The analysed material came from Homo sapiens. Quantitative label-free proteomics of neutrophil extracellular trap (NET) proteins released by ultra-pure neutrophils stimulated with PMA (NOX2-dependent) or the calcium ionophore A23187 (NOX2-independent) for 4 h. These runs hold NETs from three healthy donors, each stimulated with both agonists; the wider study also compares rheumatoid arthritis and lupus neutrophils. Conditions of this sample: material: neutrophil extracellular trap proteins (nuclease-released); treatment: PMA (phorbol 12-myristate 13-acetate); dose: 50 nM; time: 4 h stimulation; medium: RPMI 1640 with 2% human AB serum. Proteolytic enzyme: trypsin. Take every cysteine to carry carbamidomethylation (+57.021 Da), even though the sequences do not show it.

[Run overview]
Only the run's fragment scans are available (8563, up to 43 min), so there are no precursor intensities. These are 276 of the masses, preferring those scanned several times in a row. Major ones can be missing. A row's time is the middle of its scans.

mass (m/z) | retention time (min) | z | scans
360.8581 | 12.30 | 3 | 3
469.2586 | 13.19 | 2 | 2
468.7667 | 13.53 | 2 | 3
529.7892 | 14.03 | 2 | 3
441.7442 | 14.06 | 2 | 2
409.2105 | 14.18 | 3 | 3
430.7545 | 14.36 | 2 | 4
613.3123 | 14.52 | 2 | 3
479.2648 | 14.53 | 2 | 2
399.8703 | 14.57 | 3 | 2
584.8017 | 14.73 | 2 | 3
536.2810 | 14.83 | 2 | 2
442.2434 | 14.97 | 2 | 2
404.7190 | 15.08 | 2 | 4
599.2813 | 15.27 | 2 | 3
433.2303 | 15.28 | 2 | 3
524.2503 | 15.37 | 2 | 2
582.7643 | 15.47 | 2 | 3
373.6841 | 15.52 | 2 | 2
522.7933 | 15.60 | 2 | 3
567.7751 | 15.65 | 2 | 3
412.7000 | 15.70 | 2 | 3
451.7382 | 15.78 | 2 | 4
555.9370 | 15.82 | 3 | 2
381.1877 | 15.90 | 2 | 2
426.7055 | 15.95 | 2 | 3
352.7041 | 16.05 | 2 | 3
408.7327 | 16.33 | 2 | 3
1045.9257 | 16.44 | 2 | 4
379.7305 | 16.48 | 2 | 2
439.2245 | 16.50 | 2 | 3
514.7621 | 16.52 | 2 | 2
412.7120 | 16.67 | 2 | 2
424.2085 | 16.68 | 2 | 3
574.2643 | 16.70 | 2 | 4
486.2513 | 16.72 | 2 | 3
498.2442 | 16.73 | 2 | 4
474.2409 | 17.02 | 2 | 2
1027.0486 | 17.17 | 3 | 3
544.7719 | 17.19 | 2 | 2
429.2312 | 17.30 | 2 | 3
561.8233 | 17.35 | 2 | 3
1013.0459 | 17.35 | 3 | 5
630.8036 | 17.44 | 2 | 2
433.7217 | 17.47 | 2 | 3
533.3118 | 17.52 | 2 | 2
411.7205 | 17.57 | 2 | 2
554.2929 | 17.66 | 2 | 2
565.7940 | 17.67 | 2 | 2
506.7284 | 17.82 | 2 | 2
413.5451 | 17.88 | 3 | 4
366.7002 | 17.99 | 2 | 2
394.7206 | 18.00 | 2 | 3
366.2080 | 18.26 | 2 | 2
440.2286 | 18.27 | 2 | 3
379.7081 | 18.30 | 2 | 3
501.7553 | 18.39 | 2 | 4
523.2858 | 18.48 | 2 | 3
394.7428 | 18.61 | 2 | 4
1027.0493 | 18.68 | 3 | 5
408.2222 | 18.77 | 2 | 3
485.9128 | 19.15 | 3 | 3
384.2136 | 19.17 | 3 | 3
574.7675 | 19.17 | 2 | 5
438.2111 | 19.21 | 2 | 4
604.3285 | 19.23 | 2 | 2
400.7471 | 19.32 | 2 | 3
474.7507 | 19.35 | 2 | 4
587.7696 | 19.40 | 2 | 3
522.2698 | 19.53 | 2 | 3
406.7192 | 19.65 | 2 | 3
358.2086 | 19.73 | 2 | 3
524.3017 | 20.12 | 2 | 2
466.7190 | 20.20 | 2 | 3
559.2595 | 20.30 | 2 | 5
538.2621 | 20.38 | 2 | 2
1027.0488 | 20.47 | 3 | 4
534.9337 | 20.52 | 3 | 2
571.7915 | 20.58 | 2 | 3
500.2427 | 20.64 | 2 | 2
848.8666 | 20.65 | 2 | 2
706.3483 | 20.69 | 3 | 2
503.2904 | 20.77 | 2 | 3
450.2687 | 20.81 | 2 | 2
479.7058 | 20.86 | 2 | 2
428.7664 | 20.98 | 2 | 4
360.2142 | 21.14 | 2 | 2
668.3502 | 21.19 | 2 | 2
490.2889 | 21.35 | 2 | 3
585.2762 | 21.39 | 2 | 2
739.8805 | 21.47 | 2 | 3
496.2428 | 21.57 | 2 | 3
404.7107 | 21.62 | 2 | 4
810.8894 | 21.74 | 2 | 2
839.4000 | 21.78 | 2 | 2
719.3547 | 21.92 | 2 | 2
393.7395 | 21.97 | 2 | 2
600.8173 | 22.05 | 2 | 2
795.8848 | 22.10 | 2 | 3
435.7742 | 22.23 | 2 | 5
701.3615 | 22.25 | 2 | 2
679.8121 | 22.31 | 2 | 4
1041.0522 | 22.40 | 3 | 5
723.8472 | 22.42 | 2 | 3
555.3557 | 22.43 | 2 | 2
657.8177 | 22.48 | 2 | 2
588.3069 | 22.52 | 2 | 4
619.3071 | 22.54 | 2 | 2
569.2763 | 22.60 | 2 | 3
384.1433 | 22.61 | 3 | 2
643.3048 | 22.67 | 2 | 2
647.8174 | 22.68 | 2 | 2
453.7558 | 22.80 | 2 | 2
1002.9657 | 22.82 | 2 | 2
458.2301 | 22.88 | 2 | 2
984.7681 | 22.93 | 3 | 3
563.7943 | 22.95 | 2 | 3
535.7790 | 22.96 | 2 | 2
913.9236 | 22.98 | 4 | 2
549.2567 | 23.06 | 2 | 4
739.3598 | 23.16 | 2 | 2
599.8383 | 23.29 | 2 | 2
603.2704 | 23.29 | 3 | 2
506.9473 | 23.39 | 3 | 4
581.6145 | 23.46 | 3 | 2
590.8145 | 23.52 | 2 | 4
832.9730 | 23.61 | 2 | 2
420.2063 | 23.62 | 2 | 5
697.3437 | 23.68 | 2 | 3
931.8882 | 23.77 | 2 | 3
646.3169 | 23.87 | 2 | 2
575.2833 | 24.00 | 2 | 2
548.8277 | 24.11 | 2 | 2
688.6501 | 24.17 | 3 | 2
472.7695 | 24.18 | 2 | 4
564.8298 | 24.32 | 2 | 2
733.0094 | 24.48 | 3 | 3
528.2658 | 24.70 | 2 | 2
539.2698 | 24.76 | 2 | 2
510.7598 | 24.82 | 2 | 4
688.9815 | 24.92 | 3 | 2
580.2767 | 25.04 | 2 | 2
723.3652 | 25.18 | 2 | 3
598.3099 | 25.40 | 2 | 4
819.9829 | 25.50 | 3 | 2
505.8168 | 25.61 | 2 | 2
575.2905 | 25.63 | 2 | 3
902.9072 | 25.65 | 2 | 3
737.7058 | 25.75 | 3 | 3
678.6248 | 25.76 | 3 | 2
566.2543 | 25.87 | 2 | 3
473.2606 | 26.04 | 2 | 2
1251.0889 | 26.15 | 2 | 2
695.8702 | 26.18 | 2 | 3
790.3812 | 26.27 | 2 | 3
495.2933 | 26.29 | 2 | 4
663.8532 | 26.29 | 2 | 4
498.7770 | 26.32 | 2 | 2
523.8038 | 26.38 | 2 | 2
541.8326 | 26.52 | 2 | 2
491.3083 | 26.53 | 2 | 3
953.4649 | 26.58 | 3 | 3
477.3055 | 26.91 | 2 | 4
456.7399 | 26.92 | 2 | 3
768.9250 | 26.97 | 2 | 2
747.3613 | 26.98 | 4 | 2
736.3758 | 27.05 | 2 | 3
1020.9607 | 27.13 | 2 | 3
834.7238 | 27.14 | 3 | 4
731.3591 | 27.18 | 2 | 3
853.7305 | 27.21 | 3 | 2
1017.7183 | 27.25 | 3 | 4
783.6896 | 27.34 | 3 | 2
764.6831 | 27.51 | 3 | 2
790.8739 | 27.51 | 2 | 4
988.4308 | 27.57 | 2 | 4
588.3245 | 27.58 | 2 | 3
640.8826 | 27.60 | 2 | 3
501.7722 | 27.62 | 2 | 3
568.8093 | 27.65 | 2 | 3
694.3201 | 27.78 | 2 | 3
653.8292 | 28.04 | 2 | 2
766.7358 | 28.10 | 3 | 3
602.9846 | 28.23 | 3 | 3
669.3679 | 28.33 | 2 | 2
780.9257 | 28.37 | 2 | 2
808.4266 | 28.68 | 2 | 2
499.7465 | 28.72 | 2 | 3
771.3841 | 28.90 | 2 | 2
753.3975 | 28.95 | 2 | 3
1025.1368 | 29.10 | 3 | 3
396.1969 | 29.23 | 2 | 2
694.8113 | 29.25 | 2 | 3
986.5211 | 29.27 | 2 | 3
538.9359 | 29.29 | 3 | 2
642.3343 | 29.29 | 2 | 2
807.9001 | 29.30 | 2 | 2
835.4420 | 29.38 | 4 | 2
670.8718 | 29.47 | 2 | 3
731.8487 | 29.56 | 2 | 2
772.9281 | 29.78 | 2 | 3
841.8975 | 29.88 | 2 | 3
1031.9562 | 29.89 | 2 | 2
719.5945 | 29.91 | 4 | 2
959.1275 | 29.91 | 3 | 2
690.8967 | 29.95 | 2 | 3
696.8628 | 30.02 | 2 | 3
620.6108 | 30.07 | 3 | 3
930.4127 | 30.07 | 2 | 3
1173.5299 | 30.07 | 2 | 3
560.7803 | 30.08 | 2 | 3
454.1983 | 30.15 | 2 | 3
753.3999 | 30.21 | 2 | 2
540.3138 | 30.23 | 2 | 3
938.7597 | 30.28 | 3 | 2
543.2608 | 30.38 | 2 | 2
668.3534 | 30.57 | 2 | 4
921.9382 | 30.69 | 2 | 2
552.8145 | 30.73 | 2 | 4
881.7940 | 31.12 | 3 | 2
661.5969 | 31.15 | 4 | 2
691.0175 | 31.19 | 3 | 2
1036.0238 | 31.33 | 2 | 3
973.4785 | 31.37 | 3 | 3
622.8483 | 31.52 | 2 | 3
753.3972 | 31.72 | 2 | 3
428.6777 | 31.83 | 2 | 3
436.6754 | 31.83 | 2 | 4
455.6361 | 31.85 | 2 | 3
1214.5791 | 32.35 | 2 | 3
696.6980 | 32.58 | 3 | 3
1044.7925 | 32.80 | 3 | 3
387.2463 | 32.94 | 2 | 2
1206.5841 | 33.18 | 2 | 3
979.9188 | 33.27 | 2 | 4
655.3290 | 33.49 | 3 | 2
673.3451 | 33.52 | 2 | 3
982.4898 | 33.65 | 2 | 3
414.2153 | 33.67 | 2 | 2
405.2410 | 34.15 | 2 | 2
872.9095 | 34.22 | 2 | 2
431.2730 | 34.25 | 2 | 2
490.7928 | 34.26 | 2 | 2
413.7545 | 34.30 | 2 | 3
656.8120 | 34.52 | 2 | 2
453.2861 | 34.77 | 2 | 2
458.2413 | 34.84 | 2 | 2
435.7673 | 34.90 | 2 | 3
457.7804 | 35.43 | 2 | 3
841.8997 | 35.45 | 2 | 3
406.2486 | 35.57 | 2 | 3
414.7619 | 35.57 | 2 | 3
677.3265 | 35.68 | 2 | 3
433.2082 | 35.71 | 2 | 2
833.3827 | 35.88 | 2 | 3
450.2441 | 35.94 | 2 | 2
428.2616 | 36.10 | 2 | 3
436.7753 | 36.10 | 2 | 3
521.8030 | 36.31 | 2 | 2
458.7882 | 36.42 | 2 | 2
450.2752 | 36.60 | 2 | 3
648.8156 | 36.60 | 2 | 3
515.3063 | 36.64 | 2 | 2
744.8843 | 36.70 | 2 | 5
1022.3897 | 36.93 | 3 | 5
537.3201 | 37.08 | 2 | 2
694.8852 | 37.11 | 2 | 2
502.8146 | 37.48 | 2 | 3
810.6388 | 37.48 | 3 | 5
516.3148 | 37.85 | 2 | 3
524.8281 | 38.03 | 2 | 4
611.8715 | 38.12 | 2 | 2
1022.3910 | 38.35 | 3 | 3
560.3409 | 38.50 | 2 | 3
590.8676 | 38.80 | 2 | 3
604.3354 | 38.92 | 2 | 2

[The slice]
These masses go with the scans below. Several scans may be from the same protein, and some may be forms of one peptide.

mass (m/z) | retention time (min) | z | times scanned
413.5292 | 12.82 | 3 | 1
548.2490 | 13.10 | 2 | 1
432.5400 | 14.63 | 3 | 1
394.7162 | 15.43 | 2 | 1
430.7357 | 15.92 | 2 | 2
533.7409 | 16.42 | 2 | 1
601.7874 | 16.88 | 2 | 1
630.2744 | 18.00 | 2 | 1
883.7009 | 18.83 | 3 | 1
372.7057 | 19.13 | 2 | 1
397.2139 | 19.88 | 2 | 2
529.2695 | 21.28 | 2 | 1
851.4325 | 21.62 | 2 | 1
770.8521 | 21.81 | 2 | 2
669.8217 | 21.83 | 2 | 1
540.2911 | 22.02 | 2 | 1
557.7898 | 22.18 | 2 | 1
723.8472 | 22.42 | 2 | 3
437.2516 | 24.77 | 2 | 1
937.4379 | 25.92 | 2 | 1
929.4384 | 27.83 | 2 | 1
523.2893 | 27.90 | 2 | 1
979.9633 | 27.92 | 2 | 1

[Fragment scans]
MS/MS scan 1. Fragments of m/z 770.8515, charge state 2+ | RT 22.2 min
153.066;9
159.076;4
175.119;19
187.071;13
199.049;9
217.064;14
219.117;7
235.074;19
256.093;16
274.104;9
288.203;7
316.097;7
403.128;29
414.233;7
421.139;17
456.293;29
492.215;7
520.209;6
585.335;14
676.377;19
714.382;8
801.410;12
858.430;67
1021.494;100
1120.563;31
Hits:
1) DASM[Oxidation]VYGSEEPLAR - 99%
Fragment matches: 175.119 is y1; 456.293 is y4; 585.335 is y5; 714.382 is y6; 801.410 is y7; 858.430 is y8; 1021.494 is y9; 1120.563 is y10; 187.071 is b2; 274.104 is b3; 421.139 is b4; 520.209 is b5; 256.093 is b3-H2O; 403.128 is b4-H2O; 159.076 is a2; 492.215 is a5; 217.064 is SM[Oxidation]-H2O internal; 235.074 is SM[Oxidation] internal

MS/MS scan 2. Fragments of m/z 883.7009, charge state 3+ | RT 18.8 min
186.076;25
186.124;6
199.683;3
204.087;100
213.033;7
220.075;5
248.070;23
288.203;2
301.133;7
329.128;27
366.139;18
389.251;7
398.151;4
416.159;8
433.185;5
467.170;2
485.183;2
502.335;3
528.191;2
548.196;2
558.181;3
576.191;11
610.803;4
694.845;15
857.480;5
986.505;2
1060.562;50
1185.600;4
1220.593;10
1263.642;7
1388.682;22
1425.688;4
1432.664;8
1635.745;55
Hits:
1) SCPACPGSN[Glycan:HexNAc2Hex5]ITIR - 90%
Fragment matches: 288.203 is y2; 389.251 is y3; 502.335 is y4; 857.480 is y8; 1185.600 is y11; 248.070 is b2; 416.159 is b4; 576.191 is b5; 186.124 is y3-H2O^2; 398.151 is b4-H2O; 558.181 is b5-H2O; 220.075 is a2; 548.196 is a5; 186.076 is HexNAc-H2O; 204.087 is HexNAc; 366.139 is HexHexNAc; 528.191 is Hex2HexNAc; 1432.664 is Y0; 1635.745 is Y1; 329.128 is CPA internal

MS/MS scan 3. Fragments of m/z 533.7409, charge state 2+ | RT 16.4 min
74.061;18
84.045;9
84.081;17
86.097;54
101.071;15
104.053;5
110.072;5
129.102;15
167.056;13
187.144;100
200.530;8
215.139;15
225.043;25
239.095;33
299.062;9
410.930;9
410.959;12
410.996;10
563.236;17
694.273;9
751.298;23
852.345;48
Hits:
1) TITGMCNNR - 99%
Fragment matches: 563.236 is y4; 694.273 is y5; 751.298 is y6; 852.345 is y7; 215.139 is b2; 74.061 is a1; 187.144 is a2; 86.097 is immonium L/I; 104.053 is immonium M

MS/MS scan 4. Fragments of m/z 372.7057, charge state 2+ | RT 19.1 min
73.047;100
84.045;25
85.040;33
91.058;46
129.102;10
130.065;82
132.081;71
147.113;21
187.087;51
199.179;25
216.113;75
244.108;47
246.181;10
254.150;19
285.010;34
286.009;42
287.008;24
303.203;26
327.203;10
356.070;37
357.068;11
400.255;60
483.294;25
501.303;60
Hits:
1) GWTPGVK - 99%
Fragment matches: 147.113 is y1; 246.181 is y2; 303.203 is y3; 400.255 is y4; 501.303 is y5; 244.108 is b2; 129.102 is y1-H2O; 483.294 is y5-H2O; 216.113 is a2; 254.150 is PGV internal

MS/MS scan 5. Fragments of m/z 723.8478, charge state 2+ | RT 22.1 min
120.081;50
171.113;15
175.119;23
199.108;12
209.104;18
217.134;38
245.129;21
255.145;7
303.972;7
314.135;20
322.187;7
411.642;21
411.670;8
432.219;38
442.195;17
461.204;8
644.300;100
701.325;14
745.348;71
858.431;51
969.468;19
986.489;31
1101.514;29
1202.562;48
Hits:
1) FPTDQLTPDQER - 99%
Fragment matches: 175.119 is y1; 432.219 is y3; 644.300 is y5; 745.348 is y6; 858.431 is y7; 986.489 is y8; 1101.514 is y9; 1202.562 is y10; 245.129 is b2; 461.204 is b4; 969.468 is y8-NH3; 217.134 is a2; 171.113 is PT-CO internal; 199.108 is PT internal; 314.135 is PTD internal; 442.195 is PTDQ internal; 120.081 is immonium F

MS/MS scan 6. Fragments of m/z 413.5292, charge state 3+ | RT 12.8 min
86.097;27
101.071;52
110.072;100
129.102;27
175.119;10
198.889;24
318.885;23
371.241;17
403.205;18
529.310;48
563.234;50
Hits:
1) RTITGM[Oxidation]CNNR - 99%
Fragment matches: 175.119 is y1; 403.205 is y3; 563.234 is y4; 371.241 is b3; 529.310 is b5; 86.097 is immonium L/I

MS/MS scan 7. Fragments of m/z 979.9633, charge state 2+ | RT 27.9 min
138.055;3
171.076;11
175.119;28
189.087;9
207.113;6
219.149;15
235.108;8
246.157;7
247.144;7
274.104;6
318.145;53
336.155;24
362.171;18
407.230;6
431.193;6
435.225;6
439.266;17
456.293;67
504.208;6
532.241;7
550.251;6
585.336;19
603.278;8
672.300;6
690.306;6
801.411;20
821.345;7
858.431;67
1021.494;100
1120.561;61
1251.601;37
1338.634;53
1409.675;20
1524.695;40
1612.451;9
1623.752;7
Against scan 1, this peptide measures about 418.22 Da heavier. The peaks in common include that scan's y1, y4, y5, y7, y8, y9 and y10.
Hits:
1) TSFVDASMVYGSEEPLAR - 99%
Fragment matches: 175.119 is y1; 246.157 is y2; 456.293 is y4; 585.336 is y5; 801.411 is y7; 858.431 is y8; 1021.494 is y9; 1120.561 is y10; 1251.601 is y11; 1338.634 is y12; 1409.675 is y13; 1524.695 is y14; 189.087 is b2; 336.155 is b3; 435.225 is b4; 550.251 is b5; 439.266 is y4-NH3; 171.076 is b2-H2O; 318.145 is b3-H2O; 532.241 is b5-H2O; 603.278 is b6-H2O; 690.306 is b7-H2O; 821.345 is b8-H2O; 407.230 is a4; 207.113 is SF-CO internal; 219.149 is FV-CO internal; 235.108 is SF internal; 247.144 is FV internal; 274.104 is DAS internal; 362.171 is FVD internal

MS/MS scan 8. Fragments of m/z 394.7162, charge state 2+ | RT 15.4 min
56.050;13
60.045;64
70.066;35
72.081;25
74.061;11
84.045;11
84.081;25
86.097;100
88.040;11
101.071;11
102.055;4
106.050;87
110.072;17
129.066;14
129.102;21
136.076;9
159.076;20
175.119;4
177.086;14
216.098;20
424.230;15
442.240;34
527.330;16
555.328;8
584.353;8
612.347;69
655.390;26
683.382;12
Hits:
1) RSPTLGAS - 98%
Fragment matches: 106.050 is y1; 177.086 is y2; 442.240 is b4; 555.328 is b5; 612.347 is b6; 683.382 is b7; 88.040 is y1-H2O; 159.076 is y2-H2O; 216.098 is y3-H2O; 424.230 is b4-H2O; 527.330 is a5; 584.353 is a6; 655.390 is a7; 101.071 is GA-CO internal; 129.066 is GA internal; 60.045 is immonium S; 70.066 is immonium P; 74.061 is immonium T; 86.097 is immonium L/I

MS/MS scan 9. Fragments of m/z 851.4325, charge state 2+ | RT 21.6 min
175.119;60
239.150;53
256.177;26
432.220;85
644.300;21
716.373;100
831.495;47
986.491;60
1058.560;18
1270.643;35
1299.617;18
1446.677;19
Against scan 5, this peptide measures about 255.17 Da heavier. Shared peaks include scan 5's y1, y3, y5 and y8. Shifted by that mass: scan 5's b4 to 716.373 (b6 here).
Hits:
1) VRFPTDQLTPDQER - 90%
Fragment matches: 175.119 is y1; 432.220 is y3; 644.300 is y5; 986.491 is y8; 1299.617 is y11; 1446.677 is y12; 256.177 is b2; 716.373 is b6; 1058.560 is b9; 1270.643 is b11; 239.150 is b2-NH3

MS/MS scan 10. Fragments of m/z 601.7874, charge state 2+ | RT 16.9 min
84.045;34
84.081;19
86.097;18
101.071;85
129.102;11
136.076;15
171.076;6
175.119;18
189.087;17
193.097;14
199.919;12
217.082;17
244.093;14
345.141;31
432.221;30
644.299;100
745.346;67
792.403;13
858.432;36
Compared with scan 5, the neutral mass is about 244.12 Da lighter. The peaks in common include that scan's y1, y3, y5, y6 and y7. Shifted by that mass: that scan's b4 to 217.082 (b2 here).
Hits:
1) TDQLTPDQER - 99%
Fragment matches: 175.119 is y1; 432.221 is y3; 644.299 is y5; 745.346 is y6; 858.432 is y7; 217.082 is b2; 345.141 is b3; 189.087 is a2; 244.093 is DQ internal; 84.045 is immonium E-H2O; 86.097 is immonium L/I; 101.071 is immonium Q

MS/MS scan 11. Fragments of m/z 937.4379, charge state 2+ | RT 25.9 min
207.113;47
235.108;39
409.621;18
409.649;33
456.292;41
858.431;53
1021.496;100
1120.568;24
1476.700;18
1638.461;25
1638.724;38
Relative to scan 1, this peptide measures about 333.17 Da heavier. The peaks in common include that scan's y4, y8, y9 and y10.
Hits:
1) SFVDASM[Oxidation]VYGSEEPLAR - 90%
Fragment matches: 456.292 is y4; 858.431 is y8; 1021.496 is y9; 1120.568 is y10; 235.108 is b2; 1476.700 is y14-CH4SO; 207.113 is a2

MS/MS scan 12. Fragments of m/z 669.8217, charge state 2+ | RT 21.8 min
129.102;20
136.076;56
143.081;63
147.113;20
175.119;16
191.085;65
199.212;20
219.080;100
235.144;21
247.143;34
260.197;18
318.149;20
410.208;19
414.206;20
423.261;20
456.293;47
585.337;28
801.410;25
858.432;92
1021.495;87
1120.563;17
Compared with scan 7, this peptide measures about 620.28 Da lighter. Recurring here: scan 7's y1, y4, y5, y7, y8, y9 and y10.
Hits:
1) SMVYGSEEPLAR - 99%
Fragment matches: 175.119 is y1; 456.293 is y4; 585.337 is y5; 801.410 is y7; 858.432 is y8; 1021.495 is y9; 1120.563 is y10; 219.080 is b2; 318.149 is b3; 191.085 is a2; 136.076 is immonium Y

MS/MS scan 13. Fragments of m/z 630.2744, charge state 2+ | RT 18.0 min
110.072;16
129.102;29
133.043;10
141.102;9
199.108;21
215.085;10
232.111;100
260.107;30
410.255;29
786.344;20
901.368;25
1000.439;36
Hits:
1) CVVDCGTGYTK - 90%
Fragment matches: 786.344 is y7; 901.368 is y8; 1000.439 is y9; 260.107 is b2; 129.102 is y1-H2O; 133.043 is a1; 232.111 is a2

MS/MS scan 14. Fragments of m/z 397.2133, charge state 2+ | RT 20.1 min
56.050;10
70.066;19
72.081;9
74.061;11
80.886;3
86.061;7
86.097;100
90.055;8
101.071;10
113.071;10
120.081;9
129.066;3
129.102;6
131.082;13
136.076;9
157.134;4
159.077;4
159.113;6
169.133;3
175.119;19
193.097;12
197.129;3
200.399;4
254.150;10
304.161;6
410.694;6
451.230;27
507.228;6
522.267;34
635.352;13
Hits:
1) GTLAFER - 99%
Fragment matches: 175.119 is y1; 304.161 is y2; 451.230 is y3; 522.267 is y4; 635.352 is y5; 159.077 is b2; 254.150 is b3-H2O; 131.082 is a2; 74.061 is immonium T; 86.097 is immonium L/I; 120.081 is immonium F

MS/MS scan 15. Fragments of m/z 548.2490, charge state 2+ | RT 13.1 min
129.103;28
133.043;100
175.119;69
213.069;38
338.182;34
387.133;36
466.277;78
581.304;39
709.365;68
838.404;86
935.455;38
Hits:
1) CPEQDKYR - 99%
Fragment matches: 175.119 is y1; 338.182 is y2; 466.277 is y3; 581.304 is y4; 709.365 is y5; 838.404 is y6; 935.455 is y7; 387.133 is b3; 133.043 is a1

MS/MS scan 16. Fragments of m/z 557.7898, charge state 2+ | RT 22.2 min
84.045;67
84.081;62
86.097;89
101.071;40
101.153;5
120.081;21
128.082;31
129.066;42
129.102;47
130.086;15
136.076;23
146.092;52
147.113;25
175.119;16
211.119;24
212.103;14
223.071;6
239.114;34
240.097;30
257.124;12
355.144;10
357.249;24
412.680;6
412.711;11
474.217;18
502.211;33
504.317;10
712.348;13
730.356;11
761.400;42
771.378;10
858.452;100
Hits:
1) QQPPCFPLK - 99%
Fragment matches: 147.113 is y1; 357.249 is y3; 504.317 is y4; 761.400 is y6; 858.452 is y7; 257.124 is b2; 129.102 is y1-H2O; 130.086 is y1-NH3; 239.114 is b2-H2O; 240.097 is b2-NH3; 101.071 is a1; 355.144 is PPC internal; 502.211 is PPCF internal; 712.348 is PPCFPL internal; 84.045 is immonium Q-NH3; 84.081 is immonium K-NH3; 86.097 is immonium L/I; 120.081 is immonium F

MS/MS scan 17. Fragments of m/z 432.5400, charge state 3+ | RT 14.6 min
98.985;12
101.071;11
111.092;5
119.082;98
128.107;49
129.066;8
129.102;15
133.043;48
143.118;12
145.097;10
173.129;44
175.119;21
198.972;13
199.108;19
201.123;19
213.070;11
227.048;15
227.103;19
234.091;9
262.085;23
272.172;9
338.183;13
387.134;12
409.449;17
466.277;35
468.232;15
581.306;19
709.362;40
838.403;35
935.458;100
Relative to scan 15, the neutral mass is about 200.11 Da heavier. Recurring here: scan 15's y1, y2, y3, y4, y5, y6 and y7.
Hits:
1) VTCPEQDKYR - 99%
Fragment matches: 175.119 is y1; 338.183 is y2; 466.277 is y3; 581.306 is y4; 709.362 is y5; 838.403 is y6; 935.458 is y7; 468.232 is y7^2; 201.123 is b2; 173.129 is a2; 199.108 is PE-CO internal; 227.103 is PE internal; 234.091 is TC-CO internal; 262.085 is TC internal; 387.134 is CPE internal; 101.071 is immonium Q; 133.043 is immonium C(cam)

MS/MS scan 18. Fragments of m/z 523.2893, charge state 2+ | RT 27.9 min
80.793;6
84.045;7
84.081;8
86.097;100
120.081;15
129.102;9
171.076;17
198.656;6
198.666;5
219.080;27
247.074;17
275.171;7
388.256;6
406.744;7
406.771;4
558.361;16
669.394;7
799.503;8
Hits:
1) DMLQGIIGAK - 90%
Fragment matches: 275.171 is y3; 388.256 is y4; 558.361 is y6; 799.503 is y8; 247.074 is b2; 129.102 is y1-H2O; 669.394 is y7-NH3; 219.080 is a2; 84.045 is immonium Q-NH3; 84.081 is immonium K-NH3; 86.097 is immonium L/I

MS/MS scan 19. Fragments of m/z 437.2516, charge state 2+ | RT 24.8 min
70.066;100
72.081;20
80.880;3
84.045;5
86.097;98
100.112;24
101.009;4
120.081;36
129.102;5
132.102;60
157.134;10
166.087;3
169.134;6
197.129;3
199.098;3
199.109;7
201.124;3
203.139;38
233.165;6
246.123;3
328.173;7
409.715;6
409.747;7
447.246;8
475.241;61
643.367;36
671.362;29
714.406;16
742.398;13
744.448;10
Hits:
1) RNGFPVAL - 95%
Fragment matches: 132.102 is y1; 203.139 is y2; 328.173 is b3; 475.241 is b4; 671.362 is b6; 742.398 is b7; 447.246 is a4; 643.367 is a6; 714.406 is a7; 169.134 is PV-CO internal; 197.129 is PV internal; 70.066 is immonium P; 72.081 is immonium V; 86.097 is immonium L/I; 120.081 is immonium F

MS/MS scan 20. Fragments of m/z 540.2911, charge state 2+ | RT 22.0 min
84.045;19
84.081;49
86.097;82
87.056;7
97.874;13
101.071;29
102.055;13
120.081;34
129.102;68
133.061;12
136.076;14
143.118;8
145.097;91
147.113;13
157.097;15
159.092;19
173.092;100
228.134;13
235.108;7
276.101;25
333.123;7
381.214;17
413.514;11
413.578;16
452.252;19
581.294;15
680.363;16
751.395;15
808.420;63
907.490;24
Hits:
1) TAVGAVEASFK - 99%
Fragment matches: 147.113 is y1; 381.214 is y3; 452.252 is y4; 581.294 is y5; 680.363 is y6; 751.395 is y7; 808.420 is y8; 907.490 is y9; 173.092 is b2; 129.102 is y1-H2O; 145.097 is a2; 157.097 is VG internal; 228.134 is AVG internal; 235.108 is SF internal; 84.045 is immonium E-H2O; 84.081 is immonium K-NH3; 102.055 is immonium E; 120.081 is immonium F

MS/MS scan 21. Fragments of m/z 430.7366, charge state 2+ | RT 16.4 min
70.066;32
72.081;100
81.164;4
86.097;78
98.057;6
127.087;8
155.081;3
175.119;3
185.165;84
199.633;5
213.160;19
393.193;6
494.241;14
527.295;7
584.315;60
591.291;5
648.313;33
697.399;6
Hits:
1) VLGPTAM[Oxidation]R - 99%
Fragment matches: 175.119 is y1; 393.193 is y3; 494.241 is y4; 591.291 is y5; 648.313 is y6; 213.160 is b2; 527.295 is y5-CH4SO; 584.315 is y6-CH4SO; 697.399 is y7-CH4SO; 185.165 is a2; 127.087 is GP-CO internal; 155.081 is GP internal; 70.066 is immonium P; 72.081 is immonium V; 86.097 is immonium L/I

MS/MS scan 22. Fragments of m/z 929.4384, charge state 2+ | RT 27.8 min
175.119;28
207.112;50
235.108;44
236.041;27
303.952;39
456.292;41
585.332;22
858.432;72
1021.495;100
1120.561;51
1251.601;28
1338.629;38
Relative to scan 11, this peptide measures about 16.00 Da lighter. Shared peaks include that scan's b2, y4, y8, y9 and y10.
Hits:
1) SFVDASMVYGSEEPLAR - 99%
Fragment matches: 175.119 is y1; 456.292 is y4; 585.332 is y5; 858.432 is y8; 1021.495 is y9; 1120.561 is y10; 1251.601 is y11; 1338.629 is y12; 235.108 is b2; 207.112 is a2

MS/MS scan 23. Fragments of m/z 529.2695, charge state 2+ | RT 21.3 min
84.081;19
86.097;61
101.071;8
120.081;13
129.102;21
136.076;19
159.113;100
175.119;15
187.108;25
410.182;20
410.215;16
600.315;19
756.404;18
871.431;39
Hits:
1) SVDGVVYYR - 99%
Fragment matches: 175.119 is y1; 600.315 is y4; 756.404 is y6; 871.431 is y7; 187.108 is b2; 159.113 is a2; 136.076 is immonium Y

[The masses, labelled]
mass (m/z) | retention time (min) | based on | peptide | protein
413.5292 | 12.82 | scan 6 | RTITGM[Oxidation]CNNR | MPO
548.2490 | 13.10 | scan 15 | CPEQDKYR | MPO
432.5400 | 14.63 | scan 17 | VTCPEQDKYR | MPO
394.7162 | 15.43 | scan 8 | RSPTLGAS | MPO
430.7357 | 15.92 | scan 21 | VLGPTAM[Oxidation]R | MPO
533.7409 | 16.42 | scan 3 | TITGMCNNR | MPO
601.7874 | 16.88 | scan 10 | TDQLTPDQER | MPO
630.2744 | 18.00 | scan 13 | CVVDCGTGYTK | ACTR3 (or a close relative)
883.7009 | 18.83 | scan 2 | SCPACPGSN[Glycan:HexNAc2Hex5]ITIR | MPO
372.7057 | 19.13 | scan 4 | GWTPGVK | MPO
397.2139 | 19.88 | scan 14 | GTLAFER | ALOX5AP
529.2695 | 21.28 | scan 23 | SVDGVVYYR | STOM
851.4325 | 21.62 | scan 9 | VRFPTDQLTPDQER | MPO
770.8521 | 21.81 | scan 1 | DASM[Oxidation]VYGSEEPLAR | MPO
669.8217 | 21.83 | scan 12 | SMVYGSEEPLAR | MPO
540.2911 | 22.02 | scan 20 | TAVGAVEASFK | PKM
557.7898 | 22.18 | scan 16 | QQPPCFPLK | MPO
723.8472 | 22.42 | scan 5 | FPTDQLTPDQER | MPO
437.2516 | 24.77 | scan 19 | RNGFPVAL | MPO
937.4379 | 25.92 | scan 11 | SFVDASM[Oxidation]VYGSEEPLAR | MPO
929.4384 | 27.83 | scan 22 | SFVDASMVYGSEEPLAR | MPO
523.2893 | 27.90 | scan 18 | DMLQGIIGAK | STOM
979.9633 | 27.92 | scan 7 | TSFVDASMVYGSEEPLAR | MPO

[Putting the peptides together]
- Scans 1, 2, 3, 4, 5, 6, 7, 8, 9, 10, 11, 12, 15, 16, 17, 19, 21 and 22: 17 peptides of Myeloperoxidase (MPO, P05164). These scans cover residues 165-191, 212-226, 235-248, 287-295, 315-327, 334-351 and 466-473 of its 745 residues.
- Scans 18 and 23: 2 peptides of Stomatin (STOM, P27105). These scans cover residues 117-125 and 274-283 of its 288 residues.